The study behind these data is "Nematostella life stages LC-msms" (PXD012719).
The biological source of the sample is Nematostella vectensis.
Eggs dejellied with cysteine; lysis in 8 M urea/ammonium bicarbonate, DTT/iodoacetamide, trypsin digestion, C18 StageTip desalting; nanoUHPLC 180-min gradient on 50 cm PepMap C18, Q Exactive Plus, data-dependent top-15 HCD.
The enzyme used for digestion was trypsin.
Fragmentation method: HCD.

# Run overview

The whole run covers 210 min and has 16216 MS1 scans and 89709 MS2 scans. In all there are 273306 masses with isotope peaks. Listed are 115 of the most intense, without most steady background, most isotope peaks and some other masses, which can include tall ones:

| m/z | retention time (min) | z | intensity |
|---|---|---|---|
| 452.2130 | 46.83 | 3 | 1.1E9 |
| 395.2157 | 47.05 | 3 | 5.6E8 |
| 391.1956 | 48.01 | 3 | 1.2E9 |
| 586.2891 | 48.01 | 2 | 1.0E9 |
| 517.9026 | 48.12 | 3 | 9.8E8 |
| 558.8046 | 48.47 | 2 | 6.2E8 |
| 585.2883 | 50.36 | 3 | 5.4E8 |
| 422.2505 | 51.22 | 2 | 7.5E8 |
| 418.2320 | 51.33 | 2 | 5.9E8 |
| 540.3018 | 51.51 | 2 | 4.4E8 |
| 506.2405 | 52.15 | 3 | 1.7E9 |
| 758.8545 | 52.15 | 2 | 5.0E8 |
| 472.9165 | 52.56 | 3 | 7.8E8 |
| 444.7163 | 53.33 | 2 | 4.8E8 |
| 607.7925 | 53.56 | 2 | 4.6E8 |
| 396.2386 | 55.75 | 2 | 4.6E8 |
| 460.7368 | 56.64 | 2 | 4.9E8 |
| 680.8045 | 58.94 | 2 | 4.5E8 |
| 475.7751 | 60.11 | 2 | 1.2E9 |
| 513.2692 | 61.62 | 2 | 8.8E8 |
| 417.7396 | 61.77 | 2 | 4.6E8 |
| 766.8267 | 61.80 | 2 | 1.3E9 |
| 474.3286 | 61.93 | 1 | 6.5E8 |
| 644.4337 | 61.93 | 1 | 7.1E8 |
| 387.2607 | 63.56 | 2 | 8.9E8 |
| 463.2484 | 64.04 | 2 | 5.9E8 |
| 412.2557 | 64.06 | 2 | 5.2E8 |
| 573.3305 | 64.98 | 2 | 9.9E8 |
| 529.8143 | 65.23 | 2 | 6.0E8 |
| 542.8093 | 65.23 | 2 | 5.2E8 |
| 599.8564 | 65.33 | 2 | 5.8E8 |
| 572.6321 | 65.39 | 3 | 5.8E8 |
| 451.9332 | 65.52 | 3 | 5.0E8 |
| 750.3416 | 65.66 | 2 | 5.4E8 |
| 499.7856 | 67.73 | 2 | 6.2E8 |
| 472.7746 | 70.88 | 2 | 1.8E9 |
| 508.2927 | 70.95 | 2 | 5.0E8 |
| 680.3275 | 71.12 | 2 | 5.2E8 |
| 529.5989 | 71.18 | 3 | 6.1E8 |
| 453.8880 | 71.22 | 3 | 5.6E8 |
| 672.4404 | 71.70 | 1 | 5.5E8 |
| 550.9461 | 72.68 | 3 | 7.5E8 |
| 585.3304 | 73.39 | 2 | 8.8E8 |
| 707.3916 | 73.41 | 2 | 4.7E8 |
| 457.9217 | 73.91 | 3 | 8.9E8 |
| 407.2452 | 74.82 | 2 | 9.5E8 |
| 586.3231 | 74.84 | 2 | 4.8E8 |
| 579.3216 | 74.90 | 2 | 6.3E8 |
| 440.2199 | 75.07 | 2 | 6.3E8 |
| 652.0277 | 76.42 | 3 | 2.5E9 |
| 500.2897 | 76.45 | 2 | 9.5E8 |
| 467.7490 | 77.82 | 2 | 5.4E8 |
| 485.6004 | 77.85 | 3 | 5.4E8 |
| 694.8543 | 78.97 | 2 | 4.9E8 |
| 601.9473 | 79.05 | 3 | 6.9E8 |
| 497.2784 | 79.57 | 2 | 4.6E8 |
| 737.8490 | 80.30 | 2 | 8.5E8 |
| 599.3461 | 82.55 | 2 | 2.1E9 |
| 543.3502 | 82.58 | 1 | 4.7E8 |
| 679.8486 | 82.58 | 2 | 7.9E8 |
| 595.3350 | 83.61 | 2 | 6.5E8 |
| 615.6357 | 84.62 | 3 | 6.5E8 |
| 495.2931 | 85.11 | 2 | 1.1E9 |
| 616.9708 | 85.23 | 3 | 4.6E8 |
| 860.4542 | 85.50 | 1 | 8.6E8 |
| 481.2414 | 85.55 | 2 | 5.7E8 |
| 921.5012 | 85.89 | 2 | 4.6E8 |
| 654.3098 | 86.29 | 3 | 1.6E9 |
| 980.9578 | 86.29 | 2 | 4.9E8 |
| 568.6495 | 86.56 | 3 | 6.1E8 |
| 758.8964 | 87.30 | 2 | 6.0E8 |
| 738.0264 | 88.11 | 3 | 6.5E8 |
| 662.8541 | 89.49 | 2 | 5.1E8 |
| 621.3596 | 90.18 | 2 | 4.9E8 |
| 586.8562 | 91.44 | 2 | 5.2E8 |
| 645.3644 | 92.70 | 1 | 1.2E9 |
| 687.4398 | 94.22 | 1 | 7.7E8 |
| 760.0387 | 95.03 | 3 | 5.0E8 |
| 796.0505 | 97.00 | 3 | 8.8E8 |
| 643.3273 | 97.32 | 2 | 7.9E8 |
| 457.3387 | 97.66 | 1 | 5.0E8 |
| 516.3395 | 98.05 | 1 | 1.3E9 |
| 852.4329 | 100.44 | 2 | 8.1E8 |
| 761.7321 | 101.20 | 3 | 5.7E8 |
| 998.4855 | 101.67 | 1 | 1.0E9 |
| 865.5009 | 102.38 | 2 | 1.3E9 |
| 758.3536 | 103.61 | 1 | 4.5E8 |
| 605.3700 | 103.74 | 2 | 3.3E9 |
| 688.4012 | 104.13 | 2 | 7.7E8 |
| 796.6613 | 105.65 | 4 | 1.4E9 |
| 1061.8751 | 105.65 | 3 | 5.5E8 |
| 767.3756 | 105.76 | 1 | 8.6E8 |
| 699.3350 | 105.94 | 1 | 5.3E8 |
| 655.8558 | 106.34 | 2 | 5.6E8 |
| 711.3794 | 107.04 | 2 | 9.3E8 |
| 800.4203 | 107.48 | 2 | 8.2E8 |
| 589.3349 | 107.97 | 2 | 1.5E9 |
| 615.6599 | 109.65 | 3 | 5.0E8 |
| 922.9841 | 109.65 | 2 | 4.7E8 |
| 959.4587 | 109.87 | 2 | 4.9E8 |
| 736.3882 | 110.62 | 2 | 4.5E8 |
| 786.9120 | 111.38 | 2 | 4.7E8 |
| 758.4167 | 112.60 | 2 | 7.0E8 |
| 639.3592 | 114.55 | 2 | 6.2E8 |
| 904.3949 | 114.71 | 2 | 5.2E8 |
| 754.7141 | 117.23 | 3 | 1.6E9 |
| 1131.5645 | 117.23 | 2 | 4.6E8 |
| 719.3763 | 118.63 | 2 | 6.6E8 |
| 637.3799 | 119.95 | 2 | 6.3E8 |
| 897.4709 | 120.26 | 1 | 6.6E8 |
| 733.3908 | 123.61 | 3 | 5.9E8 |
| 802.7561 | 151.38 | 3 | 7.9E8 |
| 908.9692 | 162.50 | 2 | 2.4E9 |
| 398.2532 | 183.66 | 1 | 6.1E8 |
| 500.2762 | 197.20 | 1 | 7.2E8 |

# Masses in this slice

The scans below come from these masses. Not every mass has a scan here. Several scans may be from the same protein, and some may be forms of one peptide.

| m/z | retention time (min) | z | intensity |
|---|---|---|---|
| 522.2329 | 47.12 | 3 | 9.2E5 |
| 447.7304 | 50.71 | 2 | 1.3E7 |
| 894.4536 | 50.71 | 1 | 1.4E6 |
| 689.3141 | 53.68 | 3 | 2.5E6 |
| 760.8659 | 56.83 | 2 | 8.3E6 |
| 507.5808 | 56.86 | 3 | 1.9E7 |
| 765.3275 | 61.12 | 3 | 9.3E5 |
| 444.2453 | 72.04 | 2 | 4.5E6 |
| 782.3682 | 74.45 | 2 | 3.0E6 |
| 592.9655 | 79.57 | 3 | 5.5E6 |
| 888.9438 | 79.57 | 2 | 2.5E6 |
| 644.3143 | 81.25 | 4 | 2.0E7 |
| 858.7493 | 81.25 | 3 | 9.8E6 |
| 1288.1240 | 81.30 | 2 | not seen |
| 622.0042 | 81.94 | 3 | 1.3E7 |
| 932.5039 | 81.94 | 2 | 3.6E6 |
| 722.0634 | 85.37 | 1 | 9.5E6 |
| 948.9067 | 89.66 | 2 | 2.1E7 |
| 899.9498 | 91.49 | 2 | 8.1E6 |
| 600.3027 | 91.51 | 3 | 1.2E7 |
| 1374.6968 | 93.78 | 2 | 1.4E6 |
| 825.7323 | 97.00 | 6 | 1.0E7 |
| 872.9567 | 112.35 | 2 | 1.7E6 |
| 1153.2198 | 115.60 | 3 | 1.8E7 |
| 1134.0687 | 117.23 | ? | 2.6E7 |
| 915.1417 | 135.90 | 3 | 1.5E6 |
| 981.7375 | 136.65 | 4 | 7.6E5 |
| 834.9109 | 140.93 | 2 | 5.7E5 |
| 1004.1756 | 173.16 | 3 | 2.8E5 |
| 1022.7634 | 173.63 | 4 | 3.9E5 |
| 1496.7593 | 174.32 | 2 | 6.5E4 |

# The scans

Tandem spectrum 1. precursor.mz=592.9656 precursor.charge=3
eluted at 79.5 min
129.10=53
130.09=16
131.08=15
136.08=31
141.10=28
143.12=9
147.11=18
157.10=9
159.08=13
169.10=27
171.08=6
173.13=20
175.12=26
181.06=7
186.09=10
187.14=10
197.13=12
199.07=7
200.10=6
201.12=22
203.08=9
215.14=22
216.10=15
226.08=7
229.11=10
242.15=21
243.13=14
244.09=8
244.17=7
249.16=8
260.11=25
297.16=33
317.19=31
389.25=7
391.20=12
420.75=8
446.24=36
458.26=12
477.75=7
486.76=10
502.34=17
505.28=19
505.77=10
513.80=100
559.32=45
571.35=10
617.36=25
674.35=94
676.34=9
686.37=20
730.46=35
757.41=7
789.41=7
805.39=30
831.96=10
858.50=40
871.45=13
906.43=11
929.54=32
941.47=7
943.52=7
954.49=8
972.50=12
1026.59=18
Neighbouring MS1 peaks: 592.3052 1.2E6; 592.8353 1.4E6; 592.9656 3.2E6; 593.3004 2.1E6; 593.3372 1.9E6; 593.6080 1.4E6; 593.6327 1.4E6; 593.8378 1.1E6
Top hit: KTDILDANTMDLEAAR
Estimated confidence: almost certain
Protein: Uncharacterized protein (NEMVEDRAFT_v1g112267, A7SBH3)
Marked peaks:
175.12	y1
317.19	y3
446.24	y4
458.26	b4
477.75	b9-18(2+)
486.76	b9(2+)
559.32	y5
571.35	b5
674.35	y6
686.37	b6
757.41	b7
805.39	y7
871.45	b8
906.43	y8
954.49	b9-18
972.50	b9
Probable co-eluting peptide: SAPAQLDLTLR (2+), giving b2 159.08, y3 389.25, y4 502.34, y5 617.36, y7 858.50, y8 929.54, y9 1026.59

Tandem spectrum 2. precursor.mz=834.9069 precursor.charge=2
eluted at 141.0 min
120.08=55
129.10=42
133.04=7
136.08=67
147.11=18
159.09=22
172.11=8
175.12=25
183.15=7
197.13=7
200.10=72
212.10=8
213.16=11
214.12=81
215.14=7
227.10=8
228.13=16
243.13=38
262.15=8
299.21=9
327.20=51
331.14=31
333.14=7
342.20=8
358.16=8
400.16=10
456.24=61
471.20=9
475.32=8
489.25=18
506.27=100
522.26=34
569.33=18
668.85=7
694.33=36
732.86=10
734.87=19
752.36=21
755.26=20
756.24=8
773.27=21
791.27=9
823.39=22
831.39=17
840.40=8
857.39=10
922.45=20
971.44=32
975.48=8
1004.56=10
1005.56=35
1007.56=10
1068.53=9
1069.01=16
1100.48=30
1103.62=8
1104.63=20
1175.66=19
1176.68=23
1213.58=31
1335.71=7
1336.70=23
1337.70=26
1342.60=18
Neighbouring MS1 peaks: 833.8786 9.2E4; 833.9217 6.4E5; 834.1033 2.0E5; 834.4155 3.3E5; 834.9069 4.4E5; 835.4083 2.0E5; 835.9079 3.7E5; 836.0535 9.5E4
Top hit: [+43.0058]-AVIELENYGMPFSR
Estimated confidence: highly likely
Protein: succinate dehydrogenase (NEMVEDRAFT_v1g113343, A7SCJ3)
Marked peaks:
120.08	imm(F)
136.08	imm(Y)
175.12	y1
213.16	int VI
214.12	b2
215.14	int IE-28
243.13	int IE
262.15	y2
299.21	a3
327.20	b3
342.20	int VIE
456.24	b4
489.25	y4-17
506.27	y4
569.33	b5
694.33	y6
857.39	y7
971.44	y8
975.48	b8
1100.48	y9
1342.60	y11

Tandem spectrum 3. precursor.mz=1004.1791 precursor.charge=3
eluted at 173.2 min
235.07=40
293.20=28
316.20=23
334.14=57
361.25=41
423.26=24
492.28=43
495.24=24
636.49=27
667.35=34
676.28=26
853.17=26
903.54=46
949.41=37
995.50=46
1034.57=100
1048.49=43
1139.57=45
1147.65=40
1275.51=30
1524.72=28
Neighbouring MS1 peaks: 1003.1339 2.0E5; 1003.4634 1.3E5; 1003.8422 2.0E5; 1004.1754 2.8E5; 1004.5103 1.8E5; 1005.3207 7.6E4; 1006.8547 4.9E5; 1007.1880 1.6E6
Top hit: SM[+15.9949]VWNSDLVESLELQNLMLNALMTIK at M+2
Estimated confidence: highly likely
Protein: succinate dehydrogenase (NEMVEDRAFT_v1g113343, A7SCJ3)
Marked peaks:
235.07	b2
334.14	b3
361.25	y3
492.28	y4
903.54	y8
949.41	b8
1034.57	y9
1048.49	b9
1147.65	y10

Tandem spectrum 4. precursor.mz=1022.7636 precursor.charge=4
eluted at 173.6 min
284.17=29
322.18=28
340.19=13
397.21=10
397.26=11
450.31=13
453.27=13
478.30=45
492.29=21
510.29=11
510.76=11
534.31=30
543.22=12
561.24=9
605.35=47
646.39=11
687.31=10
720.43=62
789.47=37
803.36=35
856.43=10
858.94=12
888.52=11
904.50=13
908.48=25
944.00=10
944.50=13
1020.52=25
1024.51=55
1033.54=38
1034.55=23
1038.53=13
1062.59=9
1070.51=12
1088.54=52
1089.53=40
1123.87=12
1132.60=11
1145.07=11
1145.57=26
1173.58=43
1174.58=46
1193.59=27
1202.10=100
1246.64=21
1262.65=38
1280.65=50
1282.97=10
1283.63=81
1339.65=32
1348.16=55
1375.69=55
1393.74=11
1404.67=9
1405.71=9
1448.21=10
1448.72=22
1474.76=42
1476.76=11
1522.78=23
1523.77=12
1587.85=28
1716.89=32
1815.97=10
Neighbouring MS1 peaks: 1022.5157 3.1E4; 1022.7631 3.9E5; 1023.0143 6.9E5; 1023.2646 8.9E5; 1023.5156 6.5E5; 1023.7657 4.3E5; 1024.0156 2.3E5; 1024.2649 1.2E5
Top hit: ELPLGPLPASSMSIEYGGLEC[+57.0215]AVEIVENVEDAIAHIHK
Estimated confidence: almost certain
Protein: Uncharacterized protein (NEMVEDRAFT_v1g112267, A7SBH3)
Marked peaks:
284.17	y2
322.18	b3-18
340.19	b3
397.26	y3
453.27	b4
478.30	int PLGPL
492.29	b5-18
510.29	b5
534.31	y4
605.35	y5
720.43	b7
789.47	y7
858.94	y15(2+)
888.52	b9
904.50	y8
908.48	y16(2+)
944.00	y17(2+)
944.50	y17(2+) iso1
1033.54	y9
1062.59	b11
1088.54	y19(2+)
1132.60	y10
1145.07	y20(2+)
1145.57	y20(2+) iso1
1173.58	y21(2+)
1193.59	y33(3+)
1202.10	y22(2+)
1246.64	y11
1262.65	b13-18
1280.65	b13
1283.63	y23(2+)
1339.65	y24-17(2+)
1348.16	y24(2+)
1375.69	y12
1393.74	b14
1404.67	y25(2+)
1448.21	y26(2+)
1448.72	y26(2+) iso1
1474.76	y13
1522.78	b15
1587.85	y14
1716.89	y15
1815.97	y16

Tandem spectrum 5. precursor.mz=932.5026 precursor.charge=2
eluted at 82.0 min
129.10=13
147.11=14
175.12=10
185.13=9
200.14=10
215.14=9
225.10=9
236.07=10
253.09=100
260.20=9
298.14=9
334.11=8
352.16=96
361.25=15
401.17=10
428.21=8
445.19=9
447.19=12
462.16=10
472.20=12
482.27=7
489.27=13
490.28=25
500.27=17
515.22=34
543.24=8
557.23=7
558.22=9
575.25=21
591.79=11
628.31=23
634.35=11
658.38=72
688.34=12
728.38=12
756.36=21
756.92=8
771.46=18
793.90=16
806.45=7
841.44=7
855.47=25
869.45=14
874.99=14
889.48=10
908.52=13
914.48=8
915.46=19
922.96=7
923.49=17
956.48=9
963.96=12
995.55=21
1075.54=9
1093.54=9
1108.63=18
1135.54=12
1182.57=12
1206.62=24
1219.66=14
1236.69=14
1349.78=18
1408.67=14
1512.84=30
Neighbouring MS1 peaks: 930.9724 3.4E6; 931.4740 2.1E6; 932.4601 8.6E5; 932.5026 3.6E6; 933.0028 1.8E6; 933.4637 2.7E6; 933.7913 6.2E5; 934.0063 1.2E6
Top hit: DHVYLQLSHLPAETLK
Estimated confidence: almost certain
Protein: succinate dehydrogenase (NEMVEDRAFT_v1g113343, A7SCJ3)
Marked peaks:
129.10	y1-18
147.11	y1
215.14	int TL
225.10	a2
253.09	b2
260.20	y2
298.14	int PAE
352.16	b3
361.25	y3
489.27	y9-18(2+)
515.22	b4
628.31	b5
658.38	y6
756.36	b6
756.92	y13(2+)
771.46	y7
793.90	b14-18(2+)
806.45	y14(2+)
869.45	b7
874.99	y15(2+)
908.52	y8
923.49	precursor-18(2+)
956.48	b8
995.55	y9
1075.54	b9-18
1093.54	b9
1108.63	y10
1206.62	b10
1219.66	y11-17
1236.69	y11
1349.78	y12
1512.84	y13

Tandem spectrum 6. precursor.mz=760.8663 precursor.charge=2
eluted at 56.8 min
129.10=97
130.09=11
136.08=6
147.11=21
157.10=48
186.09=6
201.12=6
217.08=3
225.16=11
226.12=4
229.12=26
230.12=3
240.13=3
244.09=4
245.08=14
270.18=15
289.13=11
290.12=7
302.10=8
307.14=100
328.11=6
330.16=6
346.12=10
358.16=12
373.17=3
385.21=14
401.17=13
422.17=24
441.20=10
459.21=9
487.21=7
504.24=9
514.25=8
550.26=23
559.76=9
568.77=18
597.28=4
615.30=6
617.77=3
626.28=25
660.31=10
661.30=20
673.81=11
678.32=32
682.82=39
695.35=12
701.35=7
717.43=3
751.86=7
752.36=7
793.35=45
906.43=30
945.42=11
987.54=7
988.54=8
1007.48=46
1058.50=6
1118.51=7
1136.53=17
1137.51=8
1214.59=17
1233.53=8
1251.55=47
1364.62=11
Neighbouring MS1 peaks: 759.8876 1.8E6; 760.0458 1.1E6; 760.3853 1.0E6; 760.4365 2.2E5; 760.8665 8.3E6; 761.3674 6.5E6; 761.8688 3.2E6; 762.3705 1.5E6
Top hit: GVIDETLDQKDC[+57.0215]K
Estimated confidence: almost certain
Protein: succinate dehydrogenase (NEMVEDRAFT_v1g113343, A7SCJ3)
Marked peaks:
129.10	a2
130.09	y1-17
147.11	y1
157.10	b2
201.12	int ID-28
217.08	int DE-28
229.12	int ID
244.09	int DQ
245.08	int DE
270.18	b3
289.13	y2-18
290.12	y2-17
307.14	y2
328.11	int DET-18
330.16	int TLD
346.12	int DET
358.16	int IDE
385.21	b4
422.17	y3
459.21	int IDET
487.21	int DQKD
504.24	y8(2+)
514.25	b5
550.26	y4
559.76	y9-18(2+)
568.77	y9(2+)
597.28	b6-18
615.30	b6
617.77	y10-17(2+)
626.28	y10(2+)
660.31	y5-18
661.30	y5-17
673.81	y11-18(2+)
678.32	y5
682.82	y11(2+)
751.86	precursor-18(2+)
752.36	precursor-18(2+) iso1
793.35	y6
906.43	y7
1007.48	y8
1118.51	y9-18
1136.53	y9
1214.59	b11
1251.55	y10
1364.62	y11

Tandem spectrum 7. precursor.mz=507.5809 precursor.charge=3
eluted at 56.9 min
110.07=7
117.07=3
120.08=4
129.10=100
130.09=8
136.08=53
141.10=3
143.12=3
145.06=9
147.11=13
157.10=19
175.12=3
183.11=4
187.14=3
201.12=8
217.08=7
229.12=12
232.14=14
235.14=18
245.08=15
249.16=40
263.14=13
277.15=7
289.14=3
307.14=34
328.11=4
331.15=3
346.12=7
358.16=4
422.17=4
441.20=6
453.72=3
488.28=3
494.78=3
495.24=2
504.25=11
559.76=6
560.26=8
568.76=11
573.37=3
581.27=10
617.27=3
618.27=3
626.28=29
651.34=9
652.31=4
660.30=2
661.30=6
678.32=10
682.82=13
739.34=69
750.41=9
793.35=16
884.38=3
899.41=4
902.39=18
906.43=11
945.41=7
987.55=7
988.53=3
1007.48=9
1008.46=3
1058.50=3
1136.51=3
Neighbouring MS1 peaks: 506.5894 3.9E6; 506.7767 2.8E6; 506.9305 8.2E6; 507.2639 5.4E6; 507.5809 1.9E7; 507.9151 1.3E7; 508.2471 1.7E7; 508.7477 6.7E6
The same neutral mass as scan 6, at another charge and at about the same time. Shared peaks include scan 6's y6, y7, y8, y8(2+), y9, y9(2+), y10(2+) and y11(2+).
Top hit: GVIDETLDQKDC[+57.0215]K
Estimated confidence: almost certain
Protein: succinate dehydrogenase (NEMVEDRAFT_v1g113343, A7SCJ3)
Marked peaks:
129.10	a2
130.09	y1-17
147.11	y1
157.10	b2
201.12	int ID-28
217.08	int DE-28
229.12	int ID
245.08	int DE
307.14	y2
328.11	int DET-18
331.15	y5-17(2+)
346.12	int DET
358.16	int IDE
422.17	y3
453.72	y7(2+)
495.24	y8-18(2+)
504.25	y8(2+)
559.76	y9-18(2+)
560.26	y9-17(2+)
568.76	y9(2+)
617.27	y10-18(2+)
626.28	y10(2+)
661.30	y5-17
678.32	y5
682.82	y11(2+)
793.35	y6
906.43	y7
1007.48	y8
1136.51	y9

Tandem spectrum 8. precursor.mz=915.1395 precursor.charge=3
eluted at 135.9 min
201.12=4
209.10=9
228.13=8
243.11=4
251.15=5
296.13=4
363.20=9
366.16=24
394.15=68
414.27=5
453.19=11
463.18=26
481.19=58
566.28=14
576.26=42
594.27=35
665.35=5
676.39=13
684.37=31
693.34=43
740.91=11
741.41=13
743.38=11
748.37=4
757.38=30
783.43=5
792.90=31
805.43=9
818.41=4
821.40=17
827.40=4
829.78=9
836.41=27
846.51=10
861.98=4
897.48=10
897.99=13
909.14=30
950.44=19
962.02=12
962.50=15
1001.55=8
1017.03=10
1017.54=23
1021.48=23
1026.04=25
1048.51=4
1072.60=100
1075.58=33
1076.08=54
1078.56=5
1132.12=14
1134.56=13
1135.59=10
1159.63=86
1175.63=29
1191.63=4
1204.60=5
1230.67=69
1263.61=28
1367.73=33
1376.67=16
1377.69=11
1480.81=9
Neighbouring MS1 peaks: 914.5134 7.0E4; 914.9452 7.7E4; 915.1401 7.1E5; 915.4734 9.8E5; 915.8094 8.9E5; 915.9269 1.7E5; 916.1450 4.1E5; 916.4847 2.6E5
Top hit: C[+39.9949]LHSLVQEALELHASPEAVSLISTR
Estimated confidence: more likely than not
Protein: Uncharacterized protein (NEMVEDRAFT_v1g112267, A7SBH3), if the peptide is right
Marked peaks:
201.12	int SL
209.10	int HA
228.13	int VQ
251.15	int LH
296.13	int HAS
363.20	y3
366.16	a3
394.15	b3
453.19	a4
463.18	b4-18
481.19	b4
566.28	a5
576.26	b5-18
594.27	b5
665.35	a6
676.39	y6
684.37	y13(2+)
693.34	b6
740.91	y14(2+)
741.41	y14(2+) iso1
748.37	b13-18(2+)
757.38	b13(2+)
792.90	b14(2+)
805.43	y15(2+)
821.40	b7
827.40	b15-18(2+)
829.78	y23(3+)
836.41	b15(2+)
846.51	y8
861.98	y16(2+)
897.48	y17(2+)
897.99	y17(2+) iso1
909.14	precursor-18(3+)
950.44	b8
962.02	y18(2+)
1017.03	y19-18(2+)
1017.54	y19-17(2+)
1021.48	b9
1026.04	y19(2+)
1072.60	y10
1075.58	y20(2+)
1076.08	y20(2+) iso1
1132.12	y21(2+)
1134.56	b10
1159.63	y11
1175.63	y22(2+)
1230.67	y12
1263.61	b11
1367.73	y13
1480.81	y14

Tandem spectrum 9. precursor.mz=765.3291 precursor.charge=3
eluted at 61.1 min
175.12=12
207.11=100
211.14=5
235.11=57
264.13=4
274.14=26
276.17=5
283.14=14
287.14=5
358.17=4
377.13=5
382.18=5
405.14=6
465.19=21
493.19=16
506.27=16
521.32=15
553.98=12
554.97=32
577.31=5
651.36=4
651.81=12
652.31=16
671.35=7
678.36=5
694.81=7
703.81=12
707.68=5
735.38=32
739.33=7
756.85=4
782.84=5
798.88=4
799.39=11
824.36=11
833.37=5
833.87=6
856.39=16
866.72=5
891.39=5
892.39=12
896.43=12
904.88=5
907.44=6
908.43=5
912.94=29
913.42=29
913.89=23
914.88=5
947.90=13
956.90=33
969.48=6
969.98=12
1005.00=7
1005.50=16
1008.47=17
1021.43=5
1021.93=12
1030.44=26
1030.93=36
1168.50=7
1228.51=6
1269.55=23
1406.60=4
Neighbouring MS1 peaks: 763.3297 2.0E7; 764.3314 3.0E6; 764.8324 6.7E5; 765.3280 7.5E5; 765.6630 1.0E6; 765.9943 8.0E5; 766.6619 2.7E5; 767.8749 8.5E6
Top hit: AYFSC[+57.0215]TSAHTC[+57.0215]TGDGTAMVTR
Estimated confidence: almost certain
Protein: succinate dehydrogenase (NEMVEDRAFT_v1g113343, A7SCJ3)
Marked peaks:
175.12	y1
207.11	a2
235.11	b2
276.17	y2
382.18	b3
506.27	y4
577.31	y5
678.36	y6
694.81	y13-18(2+)
703.81	y13(2+)
735.38	y7
739.33	y14(2+)
782.84	y15(2+)
824.36	y16-18(2+)
833.37	y16(2+)
833.87	y16(2+) iso1
904.88	y17-17(2+)
956.90	y18(2+)
1008.47	y10
1021.43	y19-18(2+)
1030.44	y19(2+)
1030.93	y19(2+) iso1
1168.50	y11
1269.55	y12
1406.60	y13

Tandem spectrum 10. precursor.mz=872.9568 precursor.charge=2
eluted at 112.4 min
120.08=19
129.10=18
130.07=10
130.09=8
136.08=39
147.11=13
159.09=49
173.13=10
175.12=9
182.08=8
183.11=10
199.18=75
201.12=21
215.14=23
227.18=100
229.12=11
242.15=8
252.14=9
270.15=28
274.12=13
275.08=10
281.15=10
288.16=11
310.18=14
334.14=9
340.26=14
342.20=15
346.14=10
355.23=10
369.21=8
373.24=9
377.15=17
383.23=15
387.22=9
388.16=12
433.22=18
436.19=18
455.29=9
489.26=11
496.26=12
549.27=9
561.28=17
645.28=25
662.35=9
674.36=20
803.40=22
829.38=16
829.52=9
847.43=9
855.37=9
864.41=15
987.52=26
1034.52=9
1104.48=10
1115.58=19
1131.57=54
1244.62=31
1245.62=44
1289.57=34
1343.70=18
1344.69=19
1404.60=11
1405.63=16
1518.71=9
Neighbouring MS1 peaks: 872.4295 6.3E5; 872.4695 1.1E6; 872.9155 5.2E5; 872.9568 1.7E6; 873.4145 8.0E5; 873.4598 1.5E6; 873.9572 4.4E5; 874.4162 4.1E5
Top hit: LSSIVEQLAELQNSGR at M+1
Estimated confidence: about even
Other candidates: LSSIVEQ[+0.9840]LAELQNSGR (less likely)
The extra dalton could be deamidation or an isotope peak.
Protein: Uncharacterized protein (NEMVEDRAFT_v1g112267, A7SBH3), if the peptide is right
Marked peaks (first sequence):
173.13	a2
175.12	y1
183.11	b2-18
201.12	b2
270.15	b3-18
288.16	b3
342.20	int IVE
383.23	b4-18
433.22	y4
561.28	y5
674.36	y6
803.40	y7
987.52	y9
1115.58	y10
1244.62	y11
1245.62	y11 iso1
1343.70	y12
1344.69	y12 iso1

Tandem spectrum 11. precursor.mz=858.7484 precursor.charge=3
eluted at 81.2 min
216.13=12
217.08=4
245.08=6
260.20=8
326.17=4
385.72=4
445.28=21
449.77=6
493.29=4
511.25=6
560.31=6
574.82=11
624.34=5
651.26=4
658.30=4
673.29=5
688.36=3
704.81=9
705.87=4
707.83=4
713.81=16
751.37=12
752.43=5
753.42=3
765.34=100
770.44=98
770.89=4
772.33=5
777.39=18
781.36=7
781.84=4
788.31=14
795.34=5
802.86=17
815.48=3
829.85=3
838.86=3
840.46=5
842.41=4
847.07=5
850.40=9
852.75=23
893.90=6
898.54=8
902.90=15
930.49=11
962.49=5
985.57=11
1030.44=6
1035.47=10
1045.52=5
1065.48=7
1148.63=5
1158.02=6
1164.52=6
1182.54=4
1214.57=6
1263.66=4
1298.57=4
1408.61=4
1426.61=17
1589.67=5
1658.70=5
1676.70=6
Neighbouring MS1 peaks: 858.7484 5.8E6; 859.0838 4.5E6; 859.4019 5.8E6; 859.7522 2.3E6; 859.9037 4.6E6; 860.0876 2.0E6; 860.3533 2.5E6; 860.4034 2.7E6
Top hit: EDYKDRIDEFDYSKPLDGQIK
Estimated confidence: almost certain
Protein: succinate dehydrogenase (NEMVEDRAFT_v1g113343, A7SCJ3)
Marked peaks:
216.13	int SK
217.08	a2
245.08	b2
260.20	y2
326.17	int PLD
385.72	y7(2+)
445.28	y4
449.77	y8(2+)
493.29	y9(2+)
511.25	int PLDGQ
560.31	y5
574.82	y10(2+)
624.34	int PLDGQI
651.26	b5
704.81	b11-18(2+)
705.87	y12(2+)
713.81	b11(2+)
752.43	y7-18
753.42	y7-17
770.44	y7
777.39	y19(3+)
795.34	b12(2+)
829.85	b13-18(2+)
838.86	b13(2+)
852.75	precursor-18(3+)
893.90	b14-18(2+)
898.54	y8
902.90	b14(2+)
962.49	y16(2+)
985.57	y9
1035.47	b8
1065.48	b17(2+)
1148.63	y10
1158.02	b19(2+)
1164.52	b9
1214.57	b20(2+)
1263.66	y11
1408.61	b11-18
1426.61	b11
1589.67	b12
1658.70	b13-18
1676.70	b13

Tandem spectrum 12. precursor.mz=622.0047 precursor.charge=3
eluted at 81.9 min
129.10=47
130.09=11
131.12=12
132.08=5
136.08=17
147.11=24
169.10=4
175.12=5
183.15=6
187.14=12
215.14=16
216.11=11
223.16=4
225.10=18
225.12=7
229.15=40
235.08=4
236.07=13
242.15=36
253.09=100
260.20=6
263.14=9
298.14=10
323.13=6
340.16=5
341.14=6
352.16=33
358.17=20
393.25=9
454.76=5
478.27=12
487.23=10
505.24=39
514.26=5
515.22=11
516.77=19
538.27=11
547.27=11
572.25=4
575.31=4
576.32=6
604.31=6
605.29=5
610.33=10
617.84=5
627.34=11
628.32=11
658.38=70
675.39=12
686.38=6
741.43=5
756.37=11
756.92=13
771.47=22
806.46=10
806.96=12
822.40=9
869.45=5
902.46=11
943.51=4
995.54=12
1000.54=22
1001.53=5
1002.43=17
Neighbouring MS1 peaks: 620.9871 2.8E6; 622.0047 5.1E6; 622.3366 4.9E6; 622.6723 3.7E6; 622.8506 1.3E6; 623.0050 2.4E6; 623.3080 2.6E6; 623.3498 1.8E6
The same neutral mass as scan 5, at another charge and at about the same time. Shared peaks include that scan's b7, y1, y2, y6, y7, y9, y13(2+) and y14(2+).
Top hit: DHVYLQLSHLPAETLK
Estimated confidence: almost certain
Protein: succinate dehydrogenase (NEMVEDRAFT_v1g113343, A7SCJ3)
Marked peaks:
129.10	y1-18
130.09	y1-17
136.08	imm(Y)
147.11	y1
169.10	int PA
187.14	int TL-28
215.14	int TL
225.10	a2
235.08	b2-18
242.15	int LQ
253.09	b2
260.20	y2
263.14	int VY
298.14	int PAE
352.16	b3
454.76	y8(2+)
487.23	a4
515.22	b4
538.27	b9-18(2+)
547.27	b9(2+)
610.33	y11-17(2+)
658.38	y6
675.39	y12(2+)
756.37	b6
756.92	y13(2+)
771.47	y7
806.46	y14(2+)
806.96	y14(2+) iso1
869.45	b7
995.54	y9

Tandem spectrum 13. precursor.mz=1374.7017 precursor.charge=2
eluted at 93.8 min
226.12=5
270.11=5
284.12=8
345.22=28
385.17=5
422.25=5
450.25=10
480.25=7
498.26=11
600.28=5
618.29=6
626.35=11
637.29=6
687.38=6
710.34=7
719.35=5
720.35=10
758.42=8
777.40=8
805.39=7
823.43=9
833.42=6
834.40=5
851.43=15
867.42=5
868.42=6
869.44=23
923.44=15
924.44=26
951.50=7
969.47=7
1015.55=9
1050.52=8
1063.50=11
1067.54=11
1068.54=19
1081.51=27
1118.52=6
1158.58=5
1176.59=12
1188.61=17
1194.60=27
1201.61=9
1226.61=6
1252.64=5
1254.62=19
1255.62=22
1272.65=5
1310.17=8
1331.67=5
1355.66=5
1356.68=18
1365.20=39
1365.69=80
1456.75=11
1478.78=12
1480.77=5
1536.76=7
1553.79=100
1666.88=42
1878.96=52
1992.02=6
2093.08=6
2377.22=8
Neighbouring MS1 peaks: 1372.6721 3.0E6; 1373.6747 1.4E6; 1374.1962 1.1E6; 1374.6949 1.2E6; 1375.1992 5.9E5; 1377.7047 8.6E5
Top hit: ENKPGETLPDLPPSAGEASVANLDAVR at M+1
Estimated confidence: almost certain
Protein: succinate dehydrogenase (NEMVEDRAFT_v1g113343, A7SCJ3)
Marked peaks:
284.12	int PGE
345.22	y3
385.17	int PGET
498.26	int PGETL
637.29	b6-18
687.38	y6
720.35	y15-17(2+)
758.42	y7
777.40	y16(2+)
851.43	b8-18
869.44	b8
1015.55	y10
1063.50	b10-18
1081.51	b10
1176.59	b11-18
1188.61	y24(2+)
1194.60	b11
1201.61	y12
1252.64	y25(2+)
1255.62	y13-17
1272.65	y13
1365.20	precursor-18(2+)
1365.69	precursor-17(2+)
1456.75	y15
1536.76	y16-17
1553.79	y16
1666.88	y17
1878.96	y19
1992.02	y20
2093.08	y21

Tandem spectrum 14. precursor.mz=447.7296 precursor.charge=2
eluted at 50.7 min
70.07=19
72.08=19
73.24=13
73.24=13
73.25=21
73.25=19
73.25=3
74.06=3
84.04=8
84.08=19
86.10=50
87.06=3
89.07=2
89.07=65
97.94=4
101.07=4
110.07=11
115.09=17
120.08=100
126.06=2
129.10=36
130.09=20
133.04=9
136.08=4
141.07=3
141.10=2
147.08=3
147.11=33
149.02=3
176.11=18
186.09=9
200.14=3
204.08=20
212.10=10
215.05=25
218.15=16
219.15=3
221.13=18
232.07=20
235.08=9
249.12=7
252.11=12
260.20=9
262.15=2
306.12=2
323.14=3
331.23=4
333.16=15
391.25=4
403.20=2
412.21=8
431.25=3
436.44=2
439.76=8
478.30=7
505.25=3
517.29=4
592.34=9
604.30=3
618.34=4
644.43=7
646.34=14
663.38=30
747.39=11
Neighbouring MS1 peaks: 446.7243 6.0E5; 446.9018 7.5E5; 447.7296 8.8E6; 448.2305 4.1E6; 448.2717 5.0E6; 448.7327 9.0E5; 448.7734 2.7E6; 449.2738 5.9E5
Top hit: AC[+57.0215]ANFIAK
Estimated confidence: almost certain
Protein: succinate dehydrogenase (NEMVEDRAFT_v1g113343, A7SCJ3)
Marked peaks:
84.08	imm(K-17)
86.10	imm(L/I)
87.06	imm(N)
120.08	imm(F)
129.10	y1-18
130.09	y1-17
133.04	imm(C(cam))
147.11	y1
200.14	y2-18
204.08	a2
218.15	y2
232.07	b2
331.23	y3
333.16	int ANF
412.21	y7(2+)
478.30	y4
592.34	y5
663.38	y6

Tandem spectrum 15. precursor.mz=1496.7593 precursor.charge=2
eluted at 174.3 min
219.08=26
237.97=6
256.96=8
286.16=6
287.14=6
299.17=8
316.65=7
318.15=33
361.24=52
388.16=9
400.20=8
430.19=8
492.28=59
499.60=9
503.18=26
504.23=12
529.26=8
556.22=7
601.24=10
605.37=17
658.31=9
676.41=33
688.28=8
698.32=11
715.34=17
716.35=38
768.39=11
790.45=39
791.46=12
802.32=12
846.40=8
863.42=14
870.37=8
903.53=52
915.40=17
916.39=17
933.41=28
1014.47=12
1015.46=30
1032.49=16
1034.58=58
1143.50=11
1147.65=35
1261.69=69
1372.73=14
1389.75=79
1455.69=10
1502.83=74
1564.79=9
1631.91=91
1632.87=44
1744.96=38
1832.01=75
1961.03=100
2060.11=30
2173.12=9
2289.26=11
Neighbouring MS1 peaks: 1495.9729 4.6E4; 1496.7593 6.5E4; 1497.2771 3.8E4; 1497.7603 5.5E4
Top hit: SMVWNSDLVESLELQNLMLNALMTIK
Estimated confidence: almost certain
Protein: succinate dehydrogenase (NEMVEDRAFT_v1g113343, A7SCJ3)
Marked peaks:
219.08	b2
286.16	int VW
299.17	int LNA
318.15	b3
361.24	y3
388.16	int WNS
400.20	int VWN
492.28	y4
503.18	int WNSD
504.23	b4
601.24	b5-17
605.37	y5
676.41	y6
688.28	b6-17
790.45	y7
802.32	b7-18
903.53	y8
915.40	b8-18
916.39	b8-17
933.41	b8
1014.47	b9-18
1015.46	b9-17
1032.49	b9
1034.58	y9
1143.50	b10-18
1147.65	y10
1261.69	y11
1372.73	y12-17
1389.75	y12
1502.83	y13
1631.91	y14
1744.96	y15
1832.01	y16
1961.03	y17
2060.11	y18

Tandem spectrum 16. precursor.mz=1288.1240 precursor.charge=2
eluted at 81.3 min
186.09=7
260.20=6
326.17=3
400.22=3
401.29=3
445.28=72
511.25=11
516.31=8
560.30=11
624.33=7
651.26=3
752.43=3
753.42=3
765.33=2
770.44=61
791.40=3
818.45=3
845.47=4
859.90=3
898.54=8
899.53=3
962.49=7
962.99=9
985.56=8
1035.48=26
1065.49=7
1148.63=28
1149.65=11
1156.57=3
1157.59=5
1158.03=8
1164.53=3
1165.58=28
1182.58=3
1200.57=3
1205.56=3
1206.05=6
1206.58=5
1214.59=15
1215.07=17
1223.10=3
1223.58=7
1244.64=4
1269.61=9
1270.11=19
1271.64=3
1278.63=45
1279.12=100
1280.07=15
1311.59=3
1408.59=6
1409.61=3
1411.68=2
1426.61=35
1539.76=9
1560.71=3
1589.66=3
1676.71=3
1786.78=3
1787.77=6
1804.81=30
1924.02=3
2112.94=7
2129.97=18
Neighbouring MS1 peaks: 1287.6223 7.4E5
Top hit: EDYKDRIDEFDYSKPLDGQIK at M+1
Estimated confidence: almost certain
Protein: succinate dehydrogenase (NEMVEDRAFT_v1g113343, A7SCJ3)
Marked peaks:
186.09	int GQ
260.20	y2
326.17	int PLD
445.28	y4
511.25	int PLDGQ
560.30	y5
624.33	int PLDGQI
651.26	b5
752.43	y7-18
753.42	y7-17
770.44	y7
898.54	y8
962.49	y16(2+)
962.99	y16(2+) iso1
985.56	y9
1035.48	b8
1065.49	b17(2+)
1148.63	y10
1156.57	y19-18(2+)
1158.03	b19(2+)
1164.53	b9
1165.58	y19(2+)
1205.56	b20-18(2+)
1206.05	b20-17(2+)
1214.59	b20(2+)
1223.10	y20(2+)
1278.63	precursor-18(2+)
1279.12	precursor-17(2+)
1311.59	b10
1408.59	b11-18
1426.61	b11
1539.76	y13
1589.66	b12
1676.71	b13
1786.78	b14-18
1787.77	b14-17
1804.81	b14
2112.94	b17-17
2129.97	b17

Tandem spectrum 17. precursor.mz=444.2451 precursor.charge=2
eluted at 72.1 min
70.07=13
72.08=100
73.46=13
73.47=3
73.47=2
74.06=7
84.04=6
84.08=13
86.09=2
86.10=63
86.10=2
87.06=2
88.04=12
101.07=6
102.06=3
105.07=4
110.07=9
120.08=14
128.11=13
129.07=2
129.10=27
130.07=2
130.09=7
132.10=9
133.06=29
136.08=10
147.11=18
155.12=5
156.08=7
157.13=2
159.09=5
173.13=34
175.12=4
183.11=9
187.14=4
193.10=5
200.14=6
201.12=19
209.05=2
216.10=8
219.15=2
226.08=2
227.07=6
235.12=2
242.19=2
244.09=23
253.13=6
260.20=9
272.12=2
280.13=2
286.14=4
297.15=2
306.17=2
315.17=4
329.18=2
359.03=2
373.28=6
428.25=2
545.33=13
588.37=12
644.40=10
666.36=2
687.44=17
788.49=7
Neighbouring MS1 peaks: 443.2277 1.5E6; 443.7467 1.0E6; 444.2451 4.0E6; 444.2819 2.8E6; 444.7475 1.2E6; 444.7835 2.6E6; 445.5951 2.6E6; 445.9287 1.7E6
Top hit: DQVGDLLK
Estimated confidence: more likely than not
Protein: Uncharacterized protein (NEMVEDRAFT_v1g112267, A7SBH3), if the peptide is right
Marked peaks:
72.08	imm(V)
84.04	imm(Q-17)
84.08	imm(K-17)
86.10	imm(L/I)
88.04	a1
101.07	imm(Q)
129.10	y1-18
130.09	y1-17
147.11	y1
216.10	a2
226.08	b2-18
227.07	b2-17
242.19	y2-18
244.09	b2
260.20	y2
272.12	int VGD
286.14	int GDL
315.17	a3
373.28	y3
545.33	y5
644.40	y6

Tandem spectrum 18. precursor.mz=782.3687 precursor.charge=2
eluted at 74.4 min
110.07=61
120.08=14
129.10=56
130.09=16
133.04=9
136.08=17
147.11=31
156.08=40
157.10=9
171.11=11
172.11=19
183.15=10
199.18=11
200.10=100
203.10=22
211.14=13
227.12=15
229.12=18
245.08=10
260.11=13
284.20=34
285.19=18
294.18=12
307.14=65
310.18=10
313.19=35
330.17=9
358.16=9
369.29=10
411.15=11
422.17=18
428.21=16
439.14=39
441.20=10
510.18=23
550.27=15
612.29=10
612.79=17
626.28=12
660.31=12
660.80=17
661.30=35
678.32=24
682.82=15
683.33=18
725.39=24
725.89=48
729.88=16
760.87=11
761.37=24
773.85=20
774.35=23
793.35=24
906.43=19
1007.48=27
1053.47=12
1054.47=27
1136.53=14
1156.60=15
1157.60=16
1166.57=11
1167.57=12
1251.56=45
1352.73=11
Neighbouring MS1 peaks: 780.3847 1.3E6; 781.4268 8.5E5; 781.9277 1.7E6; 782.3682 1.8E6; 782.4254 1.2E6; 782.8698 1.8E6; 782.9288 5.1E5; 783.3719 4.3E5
Relative to scan 7, this peptide measures about 43.00 Da heavier. The peaks in common include scan 7's y3, y5, y6, y7, y8, y9, y10(2+) and y11(2+). Moved by the same mass: scan 7's b2 to 200.10.
Top hit: [+43.0058]-GVIDETLDQKDC[+57.0215]K
Estimated confidence: highly likely
Protein: succinate dehydrogenase (NEMVEDRAFT_v1g113343, A7SCJ3)
Marked peaks:
129.10	y1-18
130.09	y1-17
133.04	imm(C(cam))
147.11	y1
172.11	a2
200.10	b2
229.12	int ID
245.08	int DE
285.19	a3
307.14	y2
313.19	b3
330.17	int TLD
358.16	int IDE
422.17	y3
428.21	b4
550.27	y4
626.28	y10(2+)
660.31	y5-18
661.30	y5-17
678.32	y5
682.82	y11(2+)
683.33	y11(2+) iso1
773.85	precursor-17(2+)
774.35	precursor-17(2+) iso1
793.35	y6
906.43	y7
1007.48	y8
1136.53	y9
1251.56	y10

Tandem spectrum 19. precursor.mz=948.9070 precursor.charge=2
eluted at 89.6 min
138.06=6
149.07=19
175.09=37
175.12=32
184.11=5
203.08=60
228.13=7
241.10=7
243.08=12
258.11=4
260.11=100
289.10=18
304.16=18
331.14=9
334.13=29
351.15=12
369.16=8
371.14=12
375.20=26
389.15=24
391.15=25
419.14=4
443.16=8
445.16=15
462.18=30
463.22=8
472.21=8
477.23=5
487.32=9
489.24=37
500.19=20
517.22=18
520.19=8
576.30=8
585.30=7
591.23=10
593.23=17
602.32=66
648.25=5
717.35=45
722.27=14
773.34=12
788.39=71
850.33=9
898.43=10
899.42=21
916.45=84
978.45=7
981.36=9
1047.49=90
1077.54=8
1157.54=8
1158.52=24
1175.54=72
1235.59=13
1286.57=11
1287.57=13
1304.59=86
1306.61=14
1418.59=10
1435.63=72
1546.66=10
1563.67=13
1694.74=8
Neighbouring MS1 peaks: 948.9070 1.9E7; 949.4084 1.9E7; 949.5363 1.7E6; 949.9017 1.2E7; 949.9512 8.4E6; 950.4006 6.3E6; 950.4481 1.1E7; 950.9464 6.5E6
Top hit: none found

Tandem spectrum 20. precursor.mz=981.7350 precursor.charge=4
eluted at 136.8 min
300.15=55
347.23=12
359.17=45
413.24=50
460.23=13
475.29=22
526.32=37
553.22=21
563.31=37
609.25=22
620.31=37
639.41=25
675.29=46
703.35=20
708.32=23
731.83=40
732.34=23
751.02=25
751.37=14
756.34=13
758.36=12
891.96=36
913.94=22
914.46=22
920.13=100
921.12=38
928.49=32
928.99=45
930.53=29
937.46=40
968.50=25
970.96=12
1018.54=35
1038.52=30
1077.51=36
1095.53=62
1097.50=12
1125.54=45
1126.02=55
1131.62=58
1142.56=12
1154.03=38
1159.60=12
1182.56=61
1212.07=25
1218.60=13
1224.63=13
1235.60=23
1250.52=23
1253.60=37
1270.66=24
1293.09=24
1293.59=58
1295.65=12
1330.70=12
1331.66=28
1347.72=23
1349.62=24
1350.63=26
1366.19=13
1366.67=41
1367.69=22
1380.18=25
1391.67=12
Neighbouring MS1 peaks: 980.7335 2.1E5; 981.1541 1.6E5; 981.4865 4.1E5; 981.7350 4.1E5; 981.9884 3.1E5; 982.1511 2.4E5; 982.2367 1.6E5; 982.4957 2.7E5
Top hit: ADLLILLSDVNGIYDGPPDNPQSQIMHTFHPDNFK at M+2
Estimated confidence: more likely than not
Other candidates: ADLLILLSDVN[+0.9840]GIYDGPPDNPQSQIMHTFHPDNFK at M+1 (less likely)
The extra dalton could be deamidation or an isotope peak.
Protein: Uncharacterized protein (NEMVEDRAFT_v1g112267, A7SBH3)
Marked peaks (first sequence):
300.15	b3
413.24	b4
526.32	b5
620.31	y5
639.41	b6
913.94	y15(2+)
970.96	y16(2+)
1125.54	y19(2+)
1142.56	y9
1154.03	y20(2+)
1293.09	y22(2+)
1293.59	y22(2+) iso1
1349.62	y23(2+)

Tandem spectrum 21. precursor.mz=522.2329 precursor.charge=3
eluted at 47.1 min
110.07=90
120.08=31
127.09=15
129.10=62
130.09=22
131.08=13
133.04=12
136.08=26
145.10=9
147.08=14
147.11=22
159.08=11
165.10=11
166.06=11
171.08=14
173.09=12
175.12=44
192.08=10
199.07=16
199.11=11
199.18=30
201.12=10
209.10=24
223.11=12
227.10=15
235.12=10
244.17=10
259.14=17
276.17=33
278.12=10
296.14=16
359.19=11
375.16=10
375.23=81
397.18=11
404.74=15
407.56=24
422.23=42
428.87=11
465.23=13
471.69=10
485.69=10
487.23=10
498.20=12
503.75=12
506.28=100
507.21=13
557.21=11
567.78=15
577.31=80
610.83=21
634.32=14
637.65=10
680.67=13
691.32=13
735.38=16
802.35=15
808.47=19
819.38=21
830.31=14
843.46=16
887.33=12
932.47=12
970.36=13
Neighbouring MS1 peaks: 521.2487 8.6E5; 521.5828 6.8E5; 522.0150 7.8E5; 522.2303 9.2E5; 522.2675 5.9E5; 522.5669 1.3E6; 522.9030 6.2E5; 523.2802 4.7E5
Against scan 9, this peptide measures about 729.29 Da lighter. Shared peaks include scan 9's y1, y2, y4, y5 and y7.
Top hit: SAHTC[+57.0215]TGDGTAMVTR
Estimated confidence: almost certain
Protein: succinate dehydrogenase (NEMVEDRAFT_v1g113343, A7SCJ3)
Marked peaks:
110.07	imm(H)
131.08	a2
133.04	imm(C(cam))
145.10	int TA-28
159.08	b2
173.09	int TA
175.12	y1
201.12	int VT
209.10	int AH
259.14	y2-17
276.17	y2
278.12	b3-18
296.14	b3
359.19	y7-18(2+)
375.23	y3
397.18	b4
485.69	b10-18(2+)
506.28	y4
557.21	b5
577.31	y5
735.38	y7
830.31	b8
887.33	b9
970.36	b10-18

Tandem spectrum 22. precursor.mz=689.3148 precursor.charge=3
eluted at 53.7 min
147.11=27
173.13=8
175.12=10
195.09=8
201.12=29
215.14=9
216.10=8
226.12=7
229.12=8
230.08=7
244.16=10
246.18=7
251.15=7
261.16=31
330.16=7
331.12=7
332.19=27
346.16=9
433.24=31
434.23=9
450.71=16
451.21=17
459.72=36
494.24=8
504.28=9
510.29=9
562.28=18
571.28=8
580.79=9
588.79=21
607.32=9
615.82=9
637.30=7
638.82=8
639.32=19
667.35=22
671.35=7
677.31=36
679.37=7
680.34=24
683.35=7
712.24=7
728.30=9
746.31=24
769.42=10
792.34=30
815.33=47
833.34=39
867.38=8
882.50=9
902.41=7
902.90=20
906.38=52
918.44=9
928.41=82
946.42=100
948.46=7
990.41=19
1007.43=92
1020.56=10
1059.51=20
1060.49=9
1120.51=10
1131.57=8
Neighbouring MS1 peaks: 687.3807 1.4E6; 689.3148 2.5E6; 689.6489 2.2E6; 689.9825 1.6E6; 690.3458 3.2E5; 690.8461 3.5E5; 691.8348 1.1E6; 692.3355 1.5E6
Top hit: FGSSHTESIITNDDETANK
Estimated confidence: almost certain
Protein: Uncharacterized protein (NEMVEDRAFT_v1g112267, A7SBH3)
Marked peaks:
147.11	y1
173.13	int SI-28
201.12	int SI
215.14	int IT
216.10	int TN
230.08	int ND
261.16	y2
330.16	int ESI
331.12	int TND
332.19	y3
433.24	y4
562.28	y5
580.79	b11(2+)
677.31	y6
728.30	b7-18
746.31	b7
792.34	y7
815.33	b8-18
833.34	b8
906.38	y8
928.41	b9-18
946.42	b9
990.41	y9-17
1007.43	y9
1059.51	b10
1120.51	y10

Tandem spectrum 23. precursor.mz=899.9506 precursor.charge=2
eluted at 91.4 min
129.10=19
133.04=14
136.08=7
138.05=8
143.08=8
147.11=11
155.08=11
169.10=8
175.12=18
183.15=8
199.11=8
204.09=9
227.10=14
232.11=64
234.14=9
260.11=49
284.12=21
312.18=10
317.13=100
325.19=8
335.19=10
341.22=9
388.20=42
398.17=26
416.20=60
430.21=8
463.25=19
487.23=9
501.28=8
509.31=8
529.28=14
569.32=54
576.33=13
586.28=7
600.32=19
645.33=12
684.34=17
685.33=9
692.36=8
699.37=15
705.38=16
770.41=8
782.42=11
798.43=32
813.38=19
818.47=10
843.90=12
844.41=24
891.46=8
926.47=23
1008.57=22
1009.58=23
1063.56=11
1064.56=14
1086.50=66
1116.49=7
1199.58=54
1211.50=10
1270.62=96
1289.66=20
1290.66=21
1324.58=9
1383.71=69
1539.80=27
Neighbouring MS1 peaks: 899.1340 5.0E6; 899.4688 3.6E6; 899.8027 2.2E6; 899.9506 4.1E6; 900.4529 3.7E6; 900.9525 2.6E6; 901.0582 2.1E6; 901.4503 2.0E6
Top hit: C[+57.0215]VGVIALC[+57.0215]LEDGSLHR
Estimated confidence: almost certain
Protein: succinate dehydrogenase (NEMVEDRAFT_v1g113343, A7SCJ3)
Marked peaks:
133.04	a1
175.12	y1
232.11	a2
260.11	b2
312.18	y2
317.13	b3
341.22	int GVIA
388.20	a4
416.20	b4
501.28	a5
529.28	b5
569.32	y5
600.32	b6
684.34	y6
692.36	y12(2+)
813.38	y7
926.47	y8
1086.50	y9
1199.58	y10
1270.62	y11
1383.71	y12
1539.80	y14

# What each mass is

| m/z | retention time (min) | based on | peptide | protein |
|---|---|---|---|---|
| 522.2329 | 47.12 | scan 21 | SAHTC[+57.0215]TGDGTAMVTR | succinate dehydrogenase (A7SCJ3) |
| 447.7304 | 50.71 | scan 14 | AC[+57.0215]ANFIAK | succinate dehydrogenase (A7SCJ3) |
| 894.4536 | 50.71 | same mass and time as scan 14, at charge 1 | AC[+57.0215]ANFIAK | succinate dehydrogenase (A7SCJ3) |
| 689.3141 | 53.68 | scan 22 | FGSSHTESIITNDDETANK | Uncharacterized protein (A7SBH3) |
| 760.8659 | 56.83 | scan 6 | GVIDETLDQKDC[+57.0215]K | succinate dehydrogenase (A7SCJ3) |
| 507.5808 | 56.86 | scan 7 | GVIDETLDQKDC[+57.0215]K | succinate dehydrogenase (A7SCJ3) |
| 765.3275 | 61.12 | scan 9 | AYFSC[+57.0215]TSAHTC[+57.0215]TGDGTAMVTR | succinate dehydrogenase (A7SCJ3) |
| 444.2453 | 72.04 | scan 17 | DQVGDLLK (uncertain) | Uncharacterized protein (A7SBH3), if the peptide is right |
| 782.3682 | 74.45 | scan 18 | [+43.0058]-GVIDETLDQKDC[+57.0215]K | succinate dehydrogenase (A7SCJ3) |
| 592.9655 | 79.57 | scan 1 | KTDILDANTMDLEAAR | Uncharacterized protein (A7SBH3) |
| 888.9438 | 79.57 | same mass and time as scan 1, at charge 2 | KTDILDANTMDLEAAR | Uncharacterized protein (A7SBH3) |
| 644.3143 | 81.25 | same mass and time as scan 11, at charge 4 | EDYKDRIDEFDYSKPLDGQIK | succinate dehydrogenase (A7SCJ3) |
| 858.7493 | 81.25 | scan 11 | EDYKDRIDEFDYSKPLDGQIK | succinate dehydrogenase (A7SCJ3) |
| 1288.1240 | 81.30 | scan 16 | EDYKDRIDEFDYSKPLDGQIK at M+1 | succinate dehydrogenase (A7SCJ3) |
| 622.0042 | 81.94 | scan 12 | DHVYLQLSHLPAETLK | succinate dehydrogenase (A7SCJ3) |
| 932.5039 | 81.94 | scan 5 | DHVYLQLSHLPAETLK | succinate dehydrogenase (A7SCJ3) |
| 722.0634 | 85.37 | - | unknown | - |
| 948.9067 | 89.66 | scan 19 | unknown | - |
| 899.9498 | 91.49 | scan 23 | C[+57.0215]VGVIALC[+57.0215]LEDGSLHR | succinate dehydrogenase (A7SCJ3) |
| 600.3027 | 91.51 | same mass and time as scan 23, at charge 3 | C[+57.0215]VGVIALC[+57.0215]LEDGSLHR | succinate dehydrogenase (A7SCJ3) |
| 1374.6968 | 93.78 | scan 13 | ENKPGETLPDLPPSAGEASVANLDAVR at M+1 | succinate dehydrogenase (A7SCJ3) |
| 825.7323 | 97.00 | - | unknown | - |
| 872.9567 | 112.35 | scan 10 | LSSIVEQLAELQNSGR at M+1 (uncertain) | Uncharacterized protein (A7SBH3), if the peptide is right |
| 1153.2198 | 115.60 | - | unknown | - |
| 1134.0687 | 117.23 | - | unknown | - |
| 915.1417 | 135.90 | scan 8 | C[+39.9949]LHSLVQEALELHASPEAVSLISTR (uncertain) | Uncharacterized protein (A7SBH3), if the peptide is right |
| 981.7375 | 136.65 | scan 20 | ADLLILLSDVNGIYDGPPDNPQSQIMHTFHPDNFK at M+2 (uncertain) | Uncharacterized protein (A7SBH3) |
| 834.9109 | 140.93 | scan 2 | [+43.0058]-AVIELENYGMPFSR | succinate dehydrogenase (A7SCJ3) |
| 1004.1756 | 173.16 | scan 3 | SM[+15.9949]VWNSDLVESLELQNLMLNALMTIK at M+2 | succinate dehydrogenase (A7SCJ3) |
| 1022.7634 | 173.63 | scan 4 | ELPLGPLPASSMSIEYGGLEC[+57.0215]AVEIVENVEDAIAHIHK | Uncharacterized protein (A7SBH3) |
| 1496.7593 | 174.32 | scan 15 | SMVWNSDLVESLELQNLMLNALMTIK | succinate dehydrogenase (A7SCJ3) |

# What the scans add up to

- Scans 1, 4, 20 and 22: 4 peptides of Uncharacterized protein (NEMVEDRAFT_v1g112267, A7SBH3). These scans cover residues 217-251, 356-371 and 611-667 of its 757 residues. Scans 8, 10 and 17 may belong here too.
- Scans 2, 3, 5, 6, 7, 9, 11, 12, 13, 14, 15, 16, 18, 21 and 23: 10 peptides of succinate dehydrogenase (NEMVEDRAFT_v1g113343, A7SCJ3). These scans cover residues 123-136, 205-220, 236-256, 336-351, 447-481, 536-561, 576-596 and 624-636 of its 645 residues.